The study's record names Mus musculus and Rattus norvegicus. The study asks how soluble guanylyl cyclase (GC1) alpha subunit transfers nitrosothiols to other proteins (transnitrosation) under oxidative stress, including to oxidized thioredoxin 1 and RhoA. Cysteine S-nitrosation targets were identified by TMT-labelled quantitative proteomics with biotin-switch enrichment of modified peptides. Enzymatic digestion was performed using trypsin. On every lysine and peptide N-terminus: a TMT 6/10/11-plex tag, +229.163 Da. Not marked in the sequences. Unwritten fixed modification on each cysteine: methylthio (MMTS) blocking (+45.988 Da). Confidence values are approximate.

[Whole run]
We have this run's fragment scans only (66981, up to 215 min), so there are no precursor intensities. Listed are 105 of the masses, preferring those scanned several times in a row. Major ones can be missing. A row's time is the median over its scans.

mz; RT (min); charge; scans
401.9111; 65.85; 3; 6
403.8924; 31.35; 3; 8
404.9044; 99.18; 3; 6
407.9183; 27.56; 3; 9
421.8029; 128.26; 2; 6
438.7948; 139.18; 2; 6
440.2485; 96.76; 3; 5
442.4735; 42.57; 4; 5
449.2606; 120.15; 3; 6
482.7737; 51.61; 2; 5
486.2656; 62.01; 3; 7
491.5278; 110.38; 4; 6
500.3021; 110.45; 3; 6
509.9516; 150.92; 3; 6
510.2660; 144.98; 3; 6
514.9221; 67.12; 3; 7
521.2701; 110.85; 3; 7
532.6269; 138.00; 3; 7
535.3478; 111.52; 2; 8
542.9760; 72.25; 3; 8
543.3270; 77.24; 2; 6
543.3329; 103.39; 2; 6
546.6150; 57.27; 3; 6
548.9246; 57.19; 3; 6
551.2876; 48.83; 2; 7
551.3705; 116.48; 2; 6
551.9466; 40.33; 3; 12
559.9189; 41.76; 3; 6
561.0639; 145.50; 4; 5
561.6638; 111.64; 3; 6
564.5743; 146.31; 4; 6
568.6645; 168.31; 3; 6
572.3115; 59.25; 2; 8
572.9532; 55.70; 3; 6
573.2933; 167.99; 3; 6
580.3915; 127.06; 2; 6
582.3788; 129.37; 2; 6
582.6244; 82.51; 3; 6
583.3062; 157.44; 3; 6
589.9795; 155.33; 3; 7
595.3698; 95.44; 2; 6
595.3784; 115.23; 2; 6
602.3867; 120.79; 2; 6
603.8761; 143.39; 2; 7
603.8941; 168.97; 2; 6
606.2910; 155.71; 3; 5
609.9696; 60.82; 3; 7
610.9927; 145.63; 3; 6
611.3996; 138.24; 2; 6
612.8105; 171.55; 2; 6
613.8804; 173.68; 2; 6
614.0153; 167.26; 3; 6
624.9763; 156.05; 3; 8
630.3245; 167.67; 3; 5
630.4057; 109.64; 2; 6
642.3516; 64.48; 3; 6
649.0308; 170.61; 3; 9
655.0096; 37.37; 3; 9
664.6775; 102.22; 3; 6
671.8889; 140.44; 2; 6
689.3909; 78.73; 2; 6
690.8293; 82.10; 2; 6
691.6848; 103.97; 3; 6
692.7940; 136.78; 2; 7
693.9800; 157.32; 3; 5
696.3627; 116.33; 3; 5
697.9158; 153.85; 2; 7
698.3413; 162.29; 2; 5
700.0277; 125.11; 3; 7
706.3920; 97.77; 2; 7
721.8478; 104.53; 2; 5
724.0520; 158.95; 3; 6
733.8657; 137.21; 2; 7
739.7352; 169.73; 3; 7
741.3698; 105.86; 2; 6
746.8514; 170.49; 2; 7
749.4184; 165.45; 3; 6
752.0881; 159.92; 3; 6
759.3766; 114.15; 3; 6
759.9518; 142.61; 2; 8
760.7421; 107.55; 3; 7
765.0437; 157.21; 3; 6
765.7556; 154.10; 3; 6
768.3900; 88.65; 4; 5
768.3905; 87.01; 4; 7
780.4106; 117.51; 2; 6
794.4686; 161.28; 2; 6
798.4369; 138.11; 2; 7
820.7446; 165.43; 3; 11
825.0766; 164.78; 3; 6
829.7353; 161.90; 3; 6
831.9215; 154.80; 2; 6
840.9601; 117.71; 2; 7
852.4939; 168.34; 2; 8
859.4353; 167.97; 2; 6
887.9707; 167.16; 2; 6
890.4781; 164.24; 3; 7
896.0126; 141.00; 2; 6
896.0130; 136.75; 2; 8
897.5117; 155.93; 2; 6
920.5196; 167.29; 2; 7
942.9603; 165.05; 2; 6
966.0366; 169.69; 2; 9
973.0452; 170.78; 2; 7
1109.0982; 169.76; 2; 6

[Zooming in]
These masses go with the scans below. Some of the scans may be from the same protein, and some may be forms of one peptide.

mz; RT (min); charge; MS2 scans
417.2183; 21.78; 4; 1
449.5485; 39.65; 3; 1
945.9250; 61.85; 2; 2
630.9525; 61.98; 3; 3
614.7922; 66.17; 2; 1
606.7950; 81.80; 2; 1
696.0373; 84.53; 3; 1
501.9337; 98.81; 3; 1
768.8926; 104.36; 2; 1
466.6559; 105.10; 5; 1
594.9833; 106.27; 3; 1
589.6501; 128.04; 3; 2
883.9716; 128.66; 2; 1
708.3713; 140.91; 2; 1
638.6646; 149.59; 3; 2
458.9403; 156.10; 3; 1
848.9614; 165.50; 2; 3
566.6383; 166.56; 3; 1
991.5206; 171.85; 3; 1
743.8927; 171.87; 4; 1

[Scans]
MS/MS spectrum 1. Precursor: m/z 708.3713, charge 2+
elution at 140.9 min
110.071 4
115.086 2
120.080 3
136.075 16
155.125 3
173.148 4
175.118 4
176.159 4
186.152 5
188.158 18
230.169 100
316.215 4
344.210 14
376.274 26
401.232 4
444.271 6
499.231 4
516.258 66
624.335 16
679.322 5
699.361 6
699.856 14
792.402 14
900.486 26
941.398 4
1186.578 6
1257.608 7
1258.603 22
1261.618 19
Call: NGDYLCVK
Posterior probability: 99%
Assigned peaks:
mz,ion
136.075,immonium Y
230.169,intact tag
316.215,a1
344.210,b1
376.274,y1
401.232,b2
499.231,b3-NH3
516.258,b3
624.335,y3
679.322,b4
699.361,prec-H2O 2+
699.856,prec-NH3 2+
792.402,b5
900.486,y5
941.398,b6

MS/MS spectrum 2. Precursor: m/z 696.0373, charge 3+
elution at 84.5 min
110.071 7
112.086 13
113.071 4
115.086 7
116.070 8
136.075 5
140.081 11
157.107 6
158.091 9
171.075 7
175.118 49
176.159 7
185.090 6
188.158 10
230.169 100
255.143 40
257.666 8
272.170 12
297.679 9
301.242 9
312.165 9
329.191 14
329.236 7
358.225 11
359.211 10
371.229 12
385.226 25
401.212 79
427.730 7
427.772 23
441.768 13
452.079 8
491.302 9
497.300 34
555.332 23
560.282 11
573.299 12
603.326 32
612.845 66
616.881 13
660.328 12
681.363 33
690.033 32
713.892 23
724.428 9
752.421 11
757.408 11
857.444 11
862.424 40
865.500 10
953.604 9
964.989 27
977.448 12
Call: QRPASLVQDTTSAETPR
Posterior probability: 99%
Assigned peaks:
mz,ion
112.086,immonium R-NH3
157.107,y1-H2O
158.091,y1-NH3
175.118,y1
230.169,intact tag
255.143,y2-NH3
257.666,b2 2+
272.170,y2
297.679,b3-NH3 2+
358.225,b1
371.229,internal-ASLV
385.226,b5 2+
441.768,b6 2+
491.302,b7 2+
497.300,b2-NH3
555.332,b8 2+
573.299,y5
612.845,b9 2+
660.328,y6
690.033,prec-H2O 3+
713.892,b11 2+
752.421,b5-NH3
757.408,b12 2+
857.444,b14 2+
862.424,y8
865.500,b6-NH3
977.448,y9

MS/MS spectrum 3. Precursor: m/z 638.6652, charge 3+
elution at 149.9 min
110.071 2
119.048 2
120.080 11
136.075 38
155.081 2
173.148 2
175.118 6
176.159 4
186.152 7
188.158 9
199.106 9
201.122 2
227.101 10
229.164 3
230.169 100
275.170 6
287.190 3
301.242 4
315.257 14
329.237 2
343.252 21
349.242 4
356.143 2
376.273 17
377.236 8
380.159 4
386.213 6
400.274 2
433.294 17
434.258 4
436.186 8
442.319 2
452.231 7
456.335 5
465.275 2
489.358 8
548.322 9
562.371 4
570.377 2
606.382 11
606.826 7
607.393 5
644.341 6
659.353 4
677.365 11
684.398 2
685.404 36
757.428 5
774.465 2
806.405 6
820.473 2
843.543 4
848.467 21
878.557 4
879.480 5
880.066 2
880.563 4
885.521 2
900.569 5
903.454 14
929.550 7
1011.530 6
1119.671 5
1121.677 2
Call: IINDYYPEEDGK
Posterior probability: 99%
Assigned peaks:
mz,ion
136.075,immonium Y
199.106,internal-PE-CO
227.101,internal-PE
230.169,intact tag
315.257,a1
343.252,b1
356.143,internal-PEE
376.273,y1
433.294,y2
452.231,y6 2+
456.335,b2
548.322,y3
570.377,b3
659.353,y4-H2O
677.365,y4
685.404,b4
806.405,y5
820.473,a5
848.467,b5
903.454,y6
1011.530,b6

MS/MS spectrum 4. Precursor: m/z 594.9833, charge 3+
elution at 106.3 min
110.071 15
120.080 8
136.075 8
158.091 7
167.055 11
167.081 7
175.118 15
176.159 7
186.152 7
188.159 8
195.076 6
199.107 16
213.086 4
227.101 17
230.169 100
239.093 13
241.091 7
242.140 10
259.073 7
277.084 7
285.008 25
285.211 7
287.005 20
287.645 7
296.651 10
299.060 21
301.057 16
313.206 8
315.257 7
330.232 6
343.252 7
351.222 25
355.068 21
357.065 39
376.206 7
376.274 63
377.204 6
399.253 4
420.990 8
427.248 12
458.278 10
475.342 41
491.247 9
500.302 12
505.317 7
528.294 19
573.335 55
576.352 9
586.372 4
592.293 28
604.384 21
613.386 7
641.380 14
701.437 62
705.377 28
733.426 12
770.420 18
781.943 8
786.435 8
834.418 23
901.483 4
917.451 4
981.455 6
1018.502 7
Call: M[Oxidation]NTLEM[Oxidation]TPEVK
Posterior probability: 99%
Assigned peaks:
mz,ion
230.169,intact tag
351.222,y4 2+
376.274,y1
377.204,b1
427.248,b2-CH4SO
475.342,y2
491.247,b2
528.294,b3-CH4SO
586.372,y3-H2O
592.293,b3
604.384,y3
641.380,b4-CH4SO
701.437,y4
705.377,b4
770.420,b5-CH4SO
834.418,b5
917.451,b6-CH4SO
981.455,b6
1018.502,b7-CH4SO

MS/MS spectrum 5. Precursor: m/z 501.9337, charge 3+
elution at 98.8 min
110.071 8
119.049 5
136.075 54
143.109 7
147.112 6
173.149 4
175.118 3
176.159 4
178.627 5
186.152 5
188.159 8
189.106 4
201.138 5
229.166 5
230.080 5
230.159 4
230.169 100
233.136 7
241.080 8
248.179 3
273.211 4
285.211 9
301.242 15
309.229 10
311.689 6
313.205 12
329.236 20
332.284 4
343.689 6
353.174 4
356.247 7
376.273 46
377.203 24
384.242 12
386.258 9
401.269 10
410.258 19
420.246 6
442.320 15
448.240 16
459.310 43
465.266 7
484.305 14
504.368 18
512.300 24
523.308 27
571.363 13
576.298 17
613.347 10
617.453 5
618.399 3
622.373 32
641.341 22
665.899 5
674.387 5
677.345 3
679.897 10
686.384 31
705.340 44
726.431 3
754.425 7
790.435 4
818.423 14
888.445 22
Call: M[Oxidation]AQELYM[Oxidation]K
Posterior probability: 99%
Assigned peaks:
mz,ion
136.075,immonium Y
230.169,intact tag
311.689,y3-CH4SO 2+
343.689,y3 2+
376.273,y1
377.203,b1
384.242,b2-CH4SO
420.246,a2
448.240,b2
459.310,y2-CH4SO
512.300,b3-CH4SO
523.308,y2
576.298,b3
622.373,y3-CH4SO
641.341,b4-CH4SO
677.345,a4
705.340,b4
754.425,b5-CH4SO
818.423,b5

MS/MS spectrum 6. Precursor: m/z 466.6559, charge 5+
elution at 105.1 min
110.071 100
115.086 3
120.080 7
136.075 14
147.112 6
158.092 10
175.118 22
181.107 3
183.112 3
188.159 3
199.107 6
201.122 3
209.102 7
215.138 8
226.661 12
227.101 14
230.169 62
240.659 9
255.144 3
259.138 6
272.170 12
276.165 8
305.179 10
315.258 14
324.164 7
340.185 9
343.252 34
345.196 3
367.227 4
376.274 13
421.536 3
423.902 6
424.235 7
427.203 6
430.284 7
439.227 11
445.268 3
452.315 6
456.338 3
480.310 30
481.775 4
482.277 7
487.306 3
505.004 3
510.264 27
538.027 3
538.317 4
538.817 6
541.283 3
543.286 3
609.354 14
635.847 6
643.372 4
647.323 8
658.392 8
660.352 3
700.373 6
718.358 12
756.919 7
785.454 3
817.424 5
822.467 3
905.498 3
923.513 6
Call: LHEVGGTHPELLVAHAYTR
Posterior probability: 99%
Assigned peaks:
mz,ion
110.071,immonium H
136.075,immonium Y
158.092,y1-NH3
175.118,y1
181.107,internal-AH-CO
199.107,internal-PE-CO
209.102,internal-AH
227.101,internal-PE
230.169,intact tag
240.659,b2 2+
259.138,y2-NH3
276.165,y2
305.179,b3 2+
315.258,a1
324.164,y5 2+
340.185,internal-PEL
343.252,b1
423.902,y11 3+
424.235,y11 3+ isotope
439.227,y3
452.315,a2
480.310,b2
510.264,y4
541.283,y15 3+
609.354,b3
647.323,y5
700.373,b11 2+
718.358,y6
756.919,b12 2+
817.424,y7
822.467,b6
905.498,b7-H2O
923.513,b7

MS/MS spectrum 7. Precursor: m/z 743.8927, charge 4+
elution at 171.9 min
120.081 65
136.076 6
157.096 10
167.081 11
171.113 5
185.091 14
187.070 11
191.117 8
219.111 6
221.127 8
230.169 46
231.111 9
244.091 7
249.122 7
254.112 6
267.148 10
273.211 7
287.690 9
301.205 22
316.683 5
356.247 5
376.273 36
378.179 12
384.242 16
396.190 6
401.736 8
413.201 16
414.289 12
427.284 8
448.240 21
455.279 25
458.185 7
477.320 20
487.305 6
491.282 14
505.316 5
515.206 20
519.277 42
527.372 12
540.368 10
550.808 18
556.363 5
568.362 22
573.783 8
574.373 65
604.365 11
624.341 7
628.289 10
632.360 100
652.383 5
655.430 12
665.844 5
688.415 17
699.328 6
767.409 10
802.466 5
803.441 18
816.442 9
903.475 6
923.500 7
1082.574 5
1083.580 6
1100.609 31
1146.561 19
Call: AM[Oxidation]ALPSSGEGLAFFTFPSIDNPTK
Posterior probability: 99%
Assigned peaks:
mz,ion
120.081,immonium F
157.096,internal-PS-CO
167.081,internal-PS-H2O
171.113,internal-GL
185.091,internal-PS
187.070,internal-GE
191.117,internal-AF-CO
219.111,internal-AF
221.127,internal-FT-CO
230.169,intact tag
231.111,internal-FT-H2O
244.091,internal-GEG
249.122,internal-FT
273.211,a1
287.690,y3 2+
301.205,b1
376.273,y1
378.179,internal-FFT-H2O
384.242,b2-CH4SO
396.190,internal-FFT
413.201,internal-PSID
448.240,b2
455.279,b3-CH4SO
458.185,internal-PSSGE
477.320,y2
491.282,a3
515.206,internal-PSSGEG
519.277,b3
550.808,y8 2+
556.363,y3-H2O
568.362,b4-CH4SO
574.373,y3
604.365,a4
624.341,y9 2+
632.360,b4
688.415,y4
803.441,y5
816.442,b6
903.475,b7
1083.580,y8-NH3
1100.609,y8
1146.561,b10

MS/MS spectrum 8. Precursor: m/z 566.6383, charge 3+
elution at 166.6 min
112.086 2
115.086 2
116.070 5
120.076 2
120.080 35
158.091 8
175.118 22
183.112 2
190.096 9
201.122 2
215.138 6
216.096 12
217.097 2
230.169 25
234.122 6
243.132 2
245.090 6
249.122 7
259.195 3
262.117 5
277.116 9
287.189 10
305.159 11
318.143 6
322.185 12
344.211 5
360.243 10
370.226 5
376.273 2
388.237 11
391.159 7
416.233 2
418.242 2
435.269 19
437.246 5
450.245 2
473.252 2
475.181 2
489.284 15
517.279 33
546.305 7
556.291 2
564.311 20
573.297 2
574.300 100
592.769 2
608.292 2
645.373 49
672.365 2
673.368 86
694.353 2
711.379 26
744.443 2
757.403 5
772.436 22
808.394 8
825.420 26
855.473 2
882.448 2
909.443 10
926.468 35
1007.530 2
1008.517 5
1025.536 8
Call: GTQ[Deamidated]GVVTNFEIFR
Posterior probability: 99%
Assigned peaks:
mz,ion
112.086,immonium R-NH3
120.080,immonium F
158.091,y1-NH3
175.118,y1
183.112,internal-VT-H2O
201.122,internal-VT
215.138,internal-EI-CO
216.096,internal-TN
230.169,intact tag
234.122,internal-NF-CO
243.132,internal-EI
249.122,internal-FE-CO
259.195,a1
262.117,internal-NF
277.116,internal-FE
287.189,b1
305.159,y2-NH3
322.185,y2
360.243,a2
370.226,b2-H2O
388.237,b2
391.159,internal-NFE
418.242,y3-NH3
435.269,y3
489.284,a3
517.279,b3
546.305,y4-H2O
556.291,b4-H2O
564.311,y4
574.300,b4
645.373,a5
673.368,b5
694.353,y5-NH3
711.379,y5
744.443,a6
772.436,b6
808.394,y6-NH3
825.420,y6
855.473,b7-H2O
909.443,y7-NH3
926.468,y7
1007.530,y8-H2O
1008.517,y8-NH3
1025.536,y8

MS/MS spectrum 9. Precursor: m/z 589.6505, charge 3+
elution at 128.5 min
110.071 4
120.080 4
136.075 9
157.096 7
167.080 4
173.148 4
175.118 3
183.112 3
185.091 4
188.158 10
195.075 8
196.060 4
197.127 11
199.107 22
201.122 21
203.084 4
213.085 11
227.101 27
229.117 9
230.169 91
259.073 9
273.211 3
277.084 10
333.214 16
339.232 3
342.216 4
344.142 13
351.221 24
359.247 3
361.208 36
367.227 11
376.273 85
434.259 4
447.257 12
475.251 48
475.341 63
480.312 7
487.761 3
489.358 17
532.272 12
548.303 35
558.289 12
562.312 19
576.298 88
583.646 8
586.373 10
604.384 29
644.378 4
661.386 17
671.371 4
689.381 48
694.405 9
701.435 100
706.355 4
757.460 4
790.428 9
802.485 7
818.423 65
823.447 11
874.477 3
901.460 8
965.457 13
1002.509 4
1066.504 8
Compared with scan 4, the neutral mass is about 16.00 Da lighter. The peaks in common include scan 4's y1, y2, y3, y4 and y4 2+. Moved by the same mass: that scan's b1 to 361.208, b2 to 475.251, b3 to 576.298, b4 to 689.381, b5 to 818.423.
Call: MNTLEM[Oxidation]TPEVK
Posterior probability: 99%
Assigned peaks:
mz,ion
199.107,internal-TP
201.122,internal-EV-CO
227.101,internal-PE
229.117,internal-EV
230.169,intact tag
259.073,internal-EM[Oxidation]-H2O
277.084,internal-EM[Oxidation]
333.214,a1
342.216,y4-H2O 2+
351.221,y4 2+
359.247,y1-NH3
361.208,b1
376.273,y1
447.257,a2
475.251,b2
475.341,y2
548.303,a3
558.289,b3-H2O
576.298,b3
583.646,prec-H2O 3+
586.373,y3-H2O
604.384,y3
661.386,a4
671.371,b4-H2O
689.381,b4
701.435,y4
790.428,a5
802.485,y5
818.423,b5
901.460,b6-CH4SO
965.457,b6
1002.509,b7-CH4SO
1066.504,b7

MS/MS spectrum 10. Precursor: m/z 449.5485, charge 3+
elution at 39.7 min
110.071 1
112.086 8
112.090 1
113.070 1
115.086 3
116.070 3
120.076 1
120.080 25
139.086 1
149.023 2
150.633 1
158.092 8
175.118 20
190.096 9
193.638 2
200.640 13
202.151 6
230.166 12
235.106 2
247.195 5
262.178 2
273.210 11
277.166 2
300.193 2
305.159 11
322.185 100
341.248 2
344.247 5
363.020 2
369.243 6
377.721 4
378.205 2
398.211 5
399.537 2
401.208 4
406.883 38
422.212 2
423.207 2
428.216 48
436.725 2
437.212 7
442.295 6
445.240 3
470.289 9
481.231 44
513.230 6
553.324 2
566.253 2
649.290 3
Call: RTM[Oxidation]M[Oxidation]EDFR
Posterior probability: 99%
Assigned peaks:
mz,ion
112.086,immonium R-NH3
120.080,immonium F
158.092,y1-NH3
175.118,y1
193.638,b1 2+
305.159,y2-NH3
322.185,y2
428.216,prec-CH4SO 3+
437.212,y3
470.289,b2-NH3
513.230,b6 2+
566.253,y4
649.290,y5-CH4SO

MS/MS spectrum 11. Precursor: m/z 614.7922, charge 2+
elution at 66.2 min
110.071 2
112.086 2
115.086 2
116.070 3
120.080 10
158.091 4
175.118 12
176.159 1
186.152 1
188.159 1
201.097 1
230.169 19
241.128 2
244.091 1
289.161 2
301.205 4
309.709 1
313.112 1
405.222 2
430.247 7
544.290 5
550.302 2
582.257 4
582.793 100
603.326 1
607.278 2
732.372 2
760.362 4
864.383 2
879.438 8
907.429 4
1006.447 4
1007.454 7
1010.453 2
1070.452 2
Call: AENSEFM[Oxidation]R
Posterior probability: 99%
Assigned peaks:
mz,ion
112.086,immonium R-NH3
120.080,immonium F
158.091,y1-NH3
175.118,y1
230.169,intact tag
301.205,b1
405.222,y3-CH4SO
430.247,b2
544.290,b3
582.793,prec-CH4SO 2+
732.372,a5
760.362,b5
864.383,y7-CH4SO
879.438,a6
907.429,b6

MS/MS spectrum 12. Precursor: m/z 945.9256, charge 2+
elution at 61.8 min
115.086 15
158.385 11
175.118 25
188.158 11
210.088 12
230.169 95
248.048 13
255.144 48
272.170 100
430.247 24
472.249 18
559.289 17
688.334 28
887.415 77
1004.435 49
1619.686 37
Call: AEEEGGSDGSAAEAEPR
Posterior probability: 90%
Assigned peaks:
mz,ion
175.118,y1
230.169,intact tag
255.144,y2-NH3
272.170,y2
430.247,b2
472.249,y4
559.289,b3
688.334,b4
887.415,y9
1004.435,b8
1619.686,b15

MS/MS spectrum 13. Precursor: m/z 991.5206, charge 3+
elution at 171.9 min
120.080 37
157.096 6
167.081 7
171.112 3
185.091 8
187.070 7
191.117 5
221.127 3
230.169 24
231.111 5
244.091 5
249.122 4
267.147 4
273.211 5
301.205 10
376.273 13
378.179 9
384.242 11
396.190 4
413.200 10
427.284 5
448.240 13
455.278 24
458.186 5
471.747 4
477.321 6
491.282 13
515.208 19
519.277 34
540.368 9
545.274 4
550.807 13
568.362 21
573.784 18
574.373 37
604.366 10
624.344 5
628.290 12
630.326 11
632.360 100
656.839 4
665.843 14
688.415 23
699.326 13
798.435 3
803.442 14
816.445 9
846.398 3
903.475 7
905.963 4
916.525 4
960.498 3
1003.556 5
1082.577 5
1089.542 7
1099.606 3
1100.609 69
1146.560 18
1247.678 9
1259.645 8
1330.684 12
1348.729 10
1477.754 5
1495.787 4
Same neutral mass as scan 7, in a different charge state and at about the same time. Shared peaks include scan 7's y1, y2, y3, y4, y5, y8, y8 2+ and y9 2+.
Call: AM[Oxidation]ALPSSGEGLAFFTFPSIDNPTK
Posterior probability: 99%
Assigned peaks:
mz,ion
120.080,immonium F
157.096,internal-PS-CO
167.081,internal-PS-H2O
171.112,internal-GL
185.091,internal-PS
187.070,internal-GE
221.127,internal-FT-CO
230.169,intact tag
231.111,internal-FT-H2O
244.091,internal-GEG
249.122,internal-FT
273.211,a1
301.205,b1
376.273,y1
378.179,internal-FFT-H2O
384.242,b2-CH4SO
396.190,internal-FFT
413.200,internal-PSID
448.240,b2
455.278,b3-CH4SO
458.186,internal-PSSGE
477.321,y2
491.282,a3
515.208,internal-PSSGEG
519.277,b3
550.807,y8 2+
568.362,b4-CH4SO
574.373,y3
604.366,a4
624.344,y9 2+
632.360,b4
688.415,y4
798.435,b6-H2O
803.442,y5
816.445,b6
903.475,b7
916.525,y6
960.498,b8
1003.556,y7
1089.542,b9
1100.609,y8
1146.560,b10
1247.678,y9
1259.645,b11
1330.684,b12
1348.729,y10
1477.754,b13
1495.787,y11

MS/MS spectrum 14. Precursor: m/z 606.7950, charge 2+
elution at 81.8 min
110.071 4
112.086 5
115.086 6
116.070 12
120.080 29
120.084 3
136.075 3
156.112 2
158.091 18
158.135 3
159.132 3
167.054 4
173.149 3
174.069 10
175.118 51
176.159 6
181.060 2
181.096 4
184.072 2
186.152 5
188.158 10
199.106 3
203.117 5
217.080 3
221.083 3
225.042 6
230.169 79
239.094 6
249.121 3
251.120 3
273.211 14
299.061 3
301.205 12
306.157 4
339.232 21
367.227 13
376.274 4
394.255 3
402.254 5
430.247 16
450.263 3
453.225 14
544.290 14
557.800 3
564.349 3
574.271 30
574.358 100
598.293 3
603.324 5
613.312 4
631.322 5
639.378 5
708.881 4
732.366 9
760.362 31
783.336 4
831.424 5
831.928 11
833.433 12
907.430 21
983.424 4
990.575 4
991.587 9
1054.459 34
Compared with scan 11, the neutral mass is about 15.99 Da lighter. The peaks in common include scan 11's b1, b2, b3, b5, b6 and y1.
Call: AENSEFMR
Posterior probability: 99%
Assigned peaks:
mz,ion
112.086,immonium R-NH3
120.080,immonium F
158.091,y1-NH3
175.118,y1
230.169,intact tag
273.211,a1
301.205,b1
306.157,y2
402.254,a2
430.247,b2
453.225,y3
544.290,b3
603.324,a4
613.312,b4-H2O
631.322,b4
732.366,a5
760.362,b5
783.336,y6
907.430,b6

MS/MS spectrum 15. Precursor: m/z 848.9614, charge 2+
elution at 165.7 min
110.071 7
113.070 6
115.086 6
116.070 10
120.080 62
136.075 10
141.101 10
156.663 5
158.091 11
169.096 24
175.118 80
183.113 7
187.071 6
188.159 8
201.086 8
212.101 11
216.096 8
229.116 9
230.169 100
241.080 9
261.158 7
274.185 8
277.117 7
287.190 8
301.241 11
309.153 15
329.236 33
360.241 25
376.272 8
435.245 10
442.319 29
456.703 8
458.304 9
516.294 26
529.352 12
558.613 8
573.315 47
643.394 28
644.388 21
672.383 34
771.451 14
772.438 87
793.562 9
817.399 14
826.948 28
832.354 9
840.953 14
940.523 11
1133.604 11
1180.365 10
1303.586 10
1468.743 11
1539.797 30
Against scan 8, this peptide measures about 0.98 Da lighter. Recurring here: that scan's b1 and y1. Moved by the same mass: scan 8's b3 to 516.294, b4 to 573.315, b5 to 672.383, b6 to 771.451.
Call: GTQGVVTNFEIFR
Posterior probability: 99%
Assigned peaks:
mz,ion
120.080,immonium F
158.091,y1-NH3
175.118,y1
230.169,intact tag
287.190,b1
360.241,a2
516.294,b3
573.315,b4
644.388,a5
672.383,b5
771.451,b6
1133.604,b9

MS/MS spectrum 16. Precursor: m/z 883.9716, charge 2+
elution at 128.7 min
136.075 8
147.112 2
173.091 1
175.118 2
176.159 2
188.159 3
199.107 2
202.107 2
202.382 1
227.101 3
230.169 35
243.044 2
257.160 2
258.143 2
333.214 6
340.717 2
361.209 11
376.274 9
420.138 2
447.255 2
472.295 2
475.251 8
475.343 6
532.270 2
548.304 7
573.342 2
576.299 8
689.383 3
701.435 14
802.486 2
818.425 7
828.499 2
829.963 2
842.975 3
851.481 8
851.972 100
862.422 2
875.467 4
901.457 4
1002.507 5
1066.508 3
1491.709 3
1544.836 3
The same neutral mass as scan 9, at another charge and at about the same time. The peaks in common include that scan's b3, b4, b5, b7, y1, y2, y4 and y5.
Call: MNTLEM[Oxidation]TPEVK
Posterior probability: 99%
Assigned peaks:
mz,ion
230.169,intact tag
333.214,a1
361.209,b1
376.274,y1
447.255,a2
475.251,b2
475.343,y2
548.304,a3
576.299,b3
689.383,b4
701.435,y4
802.486,y5
818.425,b5
851.972,prec-CH4SO 2+
875.467,prec-NH3 2+
901.457,b6-CH4SO
1002.507,b7-CH4SO
1066.508,b7

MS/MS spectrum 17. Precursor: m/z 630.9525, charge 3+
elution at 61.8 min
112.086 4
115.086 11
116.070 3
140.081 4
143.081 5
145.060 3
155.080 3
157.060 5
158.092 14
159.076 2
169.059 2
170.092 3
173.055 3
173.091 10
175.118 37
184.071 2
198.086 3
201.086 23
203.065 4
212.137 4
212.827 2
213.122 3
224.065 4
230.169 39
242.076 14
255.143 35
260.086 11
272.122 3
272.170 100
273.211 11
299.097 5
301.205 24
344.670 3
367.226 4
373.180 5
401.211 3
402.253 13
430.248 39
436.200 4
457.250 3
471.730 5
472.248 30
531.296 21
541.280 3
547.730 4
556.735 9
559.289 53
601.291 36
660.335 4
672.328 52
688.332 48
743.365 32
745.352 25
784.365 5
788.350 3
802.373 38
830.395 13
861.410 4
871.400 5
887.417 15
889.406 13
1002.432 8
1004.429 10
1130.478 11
The same neutral mass as scan 12, at another charge and at about the same time. Shared peaks include that scan's b2, b3, b4, b8, y1, y2, y4 and y9.
Call: AEEEGGSDGSAAEAEPR
Posterior probability: 99%
Assigned peaks:
mz,ion
112.086,immonium R-NH3
115.086,internal-AA-CO
143.081,internal-AA
145.060,internal-GS
158.092,y1-NH3
159.076,internal-SA
173.055,internal-DG
173.091,internal-AE-CO
175.118,y1
201.086,internal-AE
203.065,internal-SD
230.169,intact tag
242.076,internal-GSD-H2O
255.143,y2-NH3
260.086,internal-GSD
272.122,internal-AAE
272.170,y2
273.211,a1
301.205,b1
401.211,y3
402.253,a2
430.248,b2
472.248,y4
531.296,a3
541.280,b3-H2O
559.289,b3
601.291,y5
660.335,a4
672.328,y6
688.332,b4
743.365,y7
745.352,b5
784.365,b6-H2O
802.373,b6
830.395,y8
861.410,a7
871.400,b7-H2O
887.417,y9
889.406,b7
1004.429,b8
1130.478,b10-H2O

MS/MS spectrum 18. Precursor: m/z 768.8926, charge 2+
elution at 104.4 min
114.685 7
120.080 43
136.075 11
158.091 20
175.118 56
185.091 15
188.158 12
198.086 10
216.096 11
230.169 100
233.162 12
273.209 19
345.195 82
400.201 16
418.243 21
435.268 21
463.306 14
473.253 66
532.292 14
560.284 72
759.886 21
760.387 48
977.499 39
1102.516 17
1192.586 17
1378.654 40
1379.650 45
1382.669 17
Call: DQSPSQTEFLR
Posterior probability: 99%
Assigned peaks:
mz,ion
120.080,immonium F
158.091,y1-NH3
175.118,y1
185.091,internal-SP
198.086,internal-QS-H2O
216.096,internal-QS
230.169,intact tag
345.195,b1
418.243,y3-NH3
435.268,y3
473.253,b2
532.292,a3
560.284,b3
759.886,prec-H2O 2+
977.499,y8
1102.516,b8
1192.586,y10

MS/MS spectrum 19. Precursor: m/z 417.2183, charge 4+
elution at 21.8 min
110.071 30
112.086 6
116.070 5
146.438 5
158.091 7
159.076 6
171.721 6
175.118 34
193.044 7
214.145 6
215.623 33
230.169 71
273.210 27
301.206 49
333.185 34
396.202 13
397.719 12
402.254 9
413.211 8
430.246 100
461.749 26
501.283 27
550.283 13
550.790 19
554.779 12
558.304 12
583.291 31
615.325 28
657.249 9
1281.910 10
Call: AEAGGEQARHPSAR
Posterior probability: 99%
Assigned peaks:
mz,ion
110.071,immonium H
112.086,immonium R-NH3
158.091,y1-NH3
159.076,internal-SA
175.118,y1
215.623,y4 2+
230.169,intact tag
273.210,a1
301.206,b1
333.185,y3
397.719,y7 2+
402.254,a2
413.211,y4-NH3
430.246,b2
461.749,y8 2+
501.283,b3
550.283,b9 2+
554.779,y10 2+
558.304,b4
583.291,y11 2+
615.325,b5

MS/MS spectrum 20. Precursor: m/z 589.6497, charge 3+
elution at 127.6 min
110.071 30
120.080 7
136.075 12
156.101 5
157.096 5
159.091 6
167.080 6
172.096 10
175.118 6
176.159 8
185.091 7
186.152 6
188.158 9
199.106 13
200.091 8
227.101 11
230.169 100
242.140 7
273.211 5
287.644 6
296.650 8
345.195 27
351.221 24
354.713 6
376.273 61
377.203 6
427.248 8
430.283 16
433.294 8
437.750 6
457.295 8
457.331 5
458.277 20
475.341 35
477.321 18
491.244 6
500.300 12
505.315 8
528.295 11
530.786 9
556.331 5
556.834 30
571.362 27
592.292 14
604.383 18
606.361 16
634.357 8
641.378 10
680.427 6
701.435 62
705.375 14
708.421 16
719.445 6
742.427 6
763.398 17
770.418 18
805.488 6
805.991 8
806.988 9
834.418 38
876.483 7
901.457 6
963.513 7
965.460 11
The same neutral mass as scan 16, in a different charge state. A modification may sit on another residue here, which would move the fragments between the two sites. Recurring here: scan 16's y1, y2 and y4.
Call: M[Oxidation]NTLEMTPEVK
Posterior probability: 99%
Assigned peaks:
mz,ion
230.169,intact tag
351.221,y4 2+
376.273,y1
377.203,b1
427.248,b2-CH4SO
457.331,y2-H2O
475.341,y2
491.244,b2
528.295,b3-CH4SO
592.292,b3
604.383,y3
641.378,b4-CH4SO
701.435,y4
705.375,b4
770.418,b5-CH4SO
834.418,b5
901.457,b6-CH4SO
965.460,b6
Likely interfering peptide: DLLHPSLEEEK/3 at m/z 590.00, with b2 458.277, y2 505.315, b3 571.362, y3 634.357, b4 708.421, y4 763.398, y5 876.483, y6 963.513

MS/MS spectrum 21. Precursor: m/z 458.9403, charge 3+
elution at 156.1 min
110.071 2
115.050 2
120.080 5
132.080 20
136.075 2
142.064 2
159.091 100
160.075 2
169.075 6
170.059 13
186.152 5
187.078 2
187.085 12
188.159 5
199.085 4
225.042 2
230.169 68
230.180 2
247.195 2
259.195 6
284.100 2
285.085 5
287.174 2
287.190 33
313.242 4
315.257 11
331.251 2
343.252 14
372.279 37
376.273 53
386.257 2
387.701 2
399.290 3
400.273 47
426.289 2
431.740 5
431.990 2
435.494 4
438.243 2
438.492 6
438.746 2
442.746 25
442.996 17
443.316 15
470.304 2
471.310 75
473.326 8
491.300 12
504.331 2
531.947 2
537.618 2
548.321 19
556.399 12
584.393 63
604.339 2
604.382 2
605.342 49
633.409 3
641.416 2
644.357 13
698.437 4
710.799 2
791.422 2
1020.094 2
Call: GIALWGGDK
Posterior probability: 99%
Assigned peaks:
mz,ion
115.050,internal-GG
159.091,immonium W
230.169,intact tag
259.195,a1
287.190,b1
372.279,a2
376.273,y1
387.701,y5-NH3 2+
400.273,b2
443.316,a3
471.310,b3
491.300,y2
548.321,y3
556.399,a4
584.393,b4
605.342,y4
791.422,y5

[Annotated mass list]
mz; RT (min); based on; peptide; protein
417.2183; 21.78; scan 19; AEAGGEQARHPSAR; Eif3b
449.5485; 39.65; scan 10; RTM[Oxidation]M[Oxidation]EDFR; Eif3b
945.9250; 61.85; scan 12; AEEEGGSDGSAAEAEPR; Eif3b
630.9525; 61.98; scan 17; AEEEGGSDGSAAEAEPR; Eif3b
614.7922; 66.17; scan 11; AENSEFM[Oxidation]R; Hmox1
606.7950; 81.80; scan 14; AENSEFMR; Hmox1
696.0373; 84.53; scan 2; QRPASLVQDTTSAETPR; Hmox1
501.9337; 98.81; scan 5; M[Oxidation]AQELYM[Oxidation]K; Eif3b
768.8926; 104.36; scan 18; DQSPSQTEFLR; Hmox1
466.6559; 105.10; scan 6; LHEVGGTHPELLVAHAYTR; Hmox1
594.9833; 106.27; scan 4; M[Oxidation]NTLEM[Oxidation]TPEVK; Hmox1
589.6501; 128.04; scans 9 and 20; MNTLEM[Oxidation]TPEVK; Hmox1
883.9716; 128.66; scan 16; MNTLEM[Oxidation]TPEVK; Hmox1
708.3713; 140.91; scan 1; NGDYLCVK; Eif3b
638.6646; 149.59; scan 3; IINDYYPEEDGK; Eif3b
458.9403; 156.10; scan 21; GIALWGGDK; Eif3b
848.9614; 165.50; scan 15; GTQGVVTNFEIFR; Eif3b
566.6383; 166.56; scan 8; GTQ[Deamidated]GVVTNFEIFR; Eif3b
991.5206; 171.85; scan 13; AM[Oxidation]ALPSSGEGLAFFTFPSIDNPTK; Hmox1
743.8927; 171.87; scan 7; AM[Oxidation]ALPSSGEGLAFFTFPSIDNPTK; Hmox1

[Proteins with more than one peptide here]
- Scans 1, 3, 5, 8, 10, 12, 15, 17, 19 and 21: 8 peptides of Eukaryotic translation initiation factor 3 subunit B (Eif3b, Q4G061, Rattus norvegicus). These scans cover residues 94-124, 200-211, 339-347, 505-512, 519-531, 734-741 and 746-753 of its 797 residues.
- Scans 2, 4, 6, 7, 9, 11, 13, 14, 16, 18 and 20: 6 peptides of Heme oxygenase 1 (Hmox1, P06762, Rattus norvegicus). These scans cover residues 28-35, 118-136, 154-177, 186-196 and 227-254 of its 289 residues.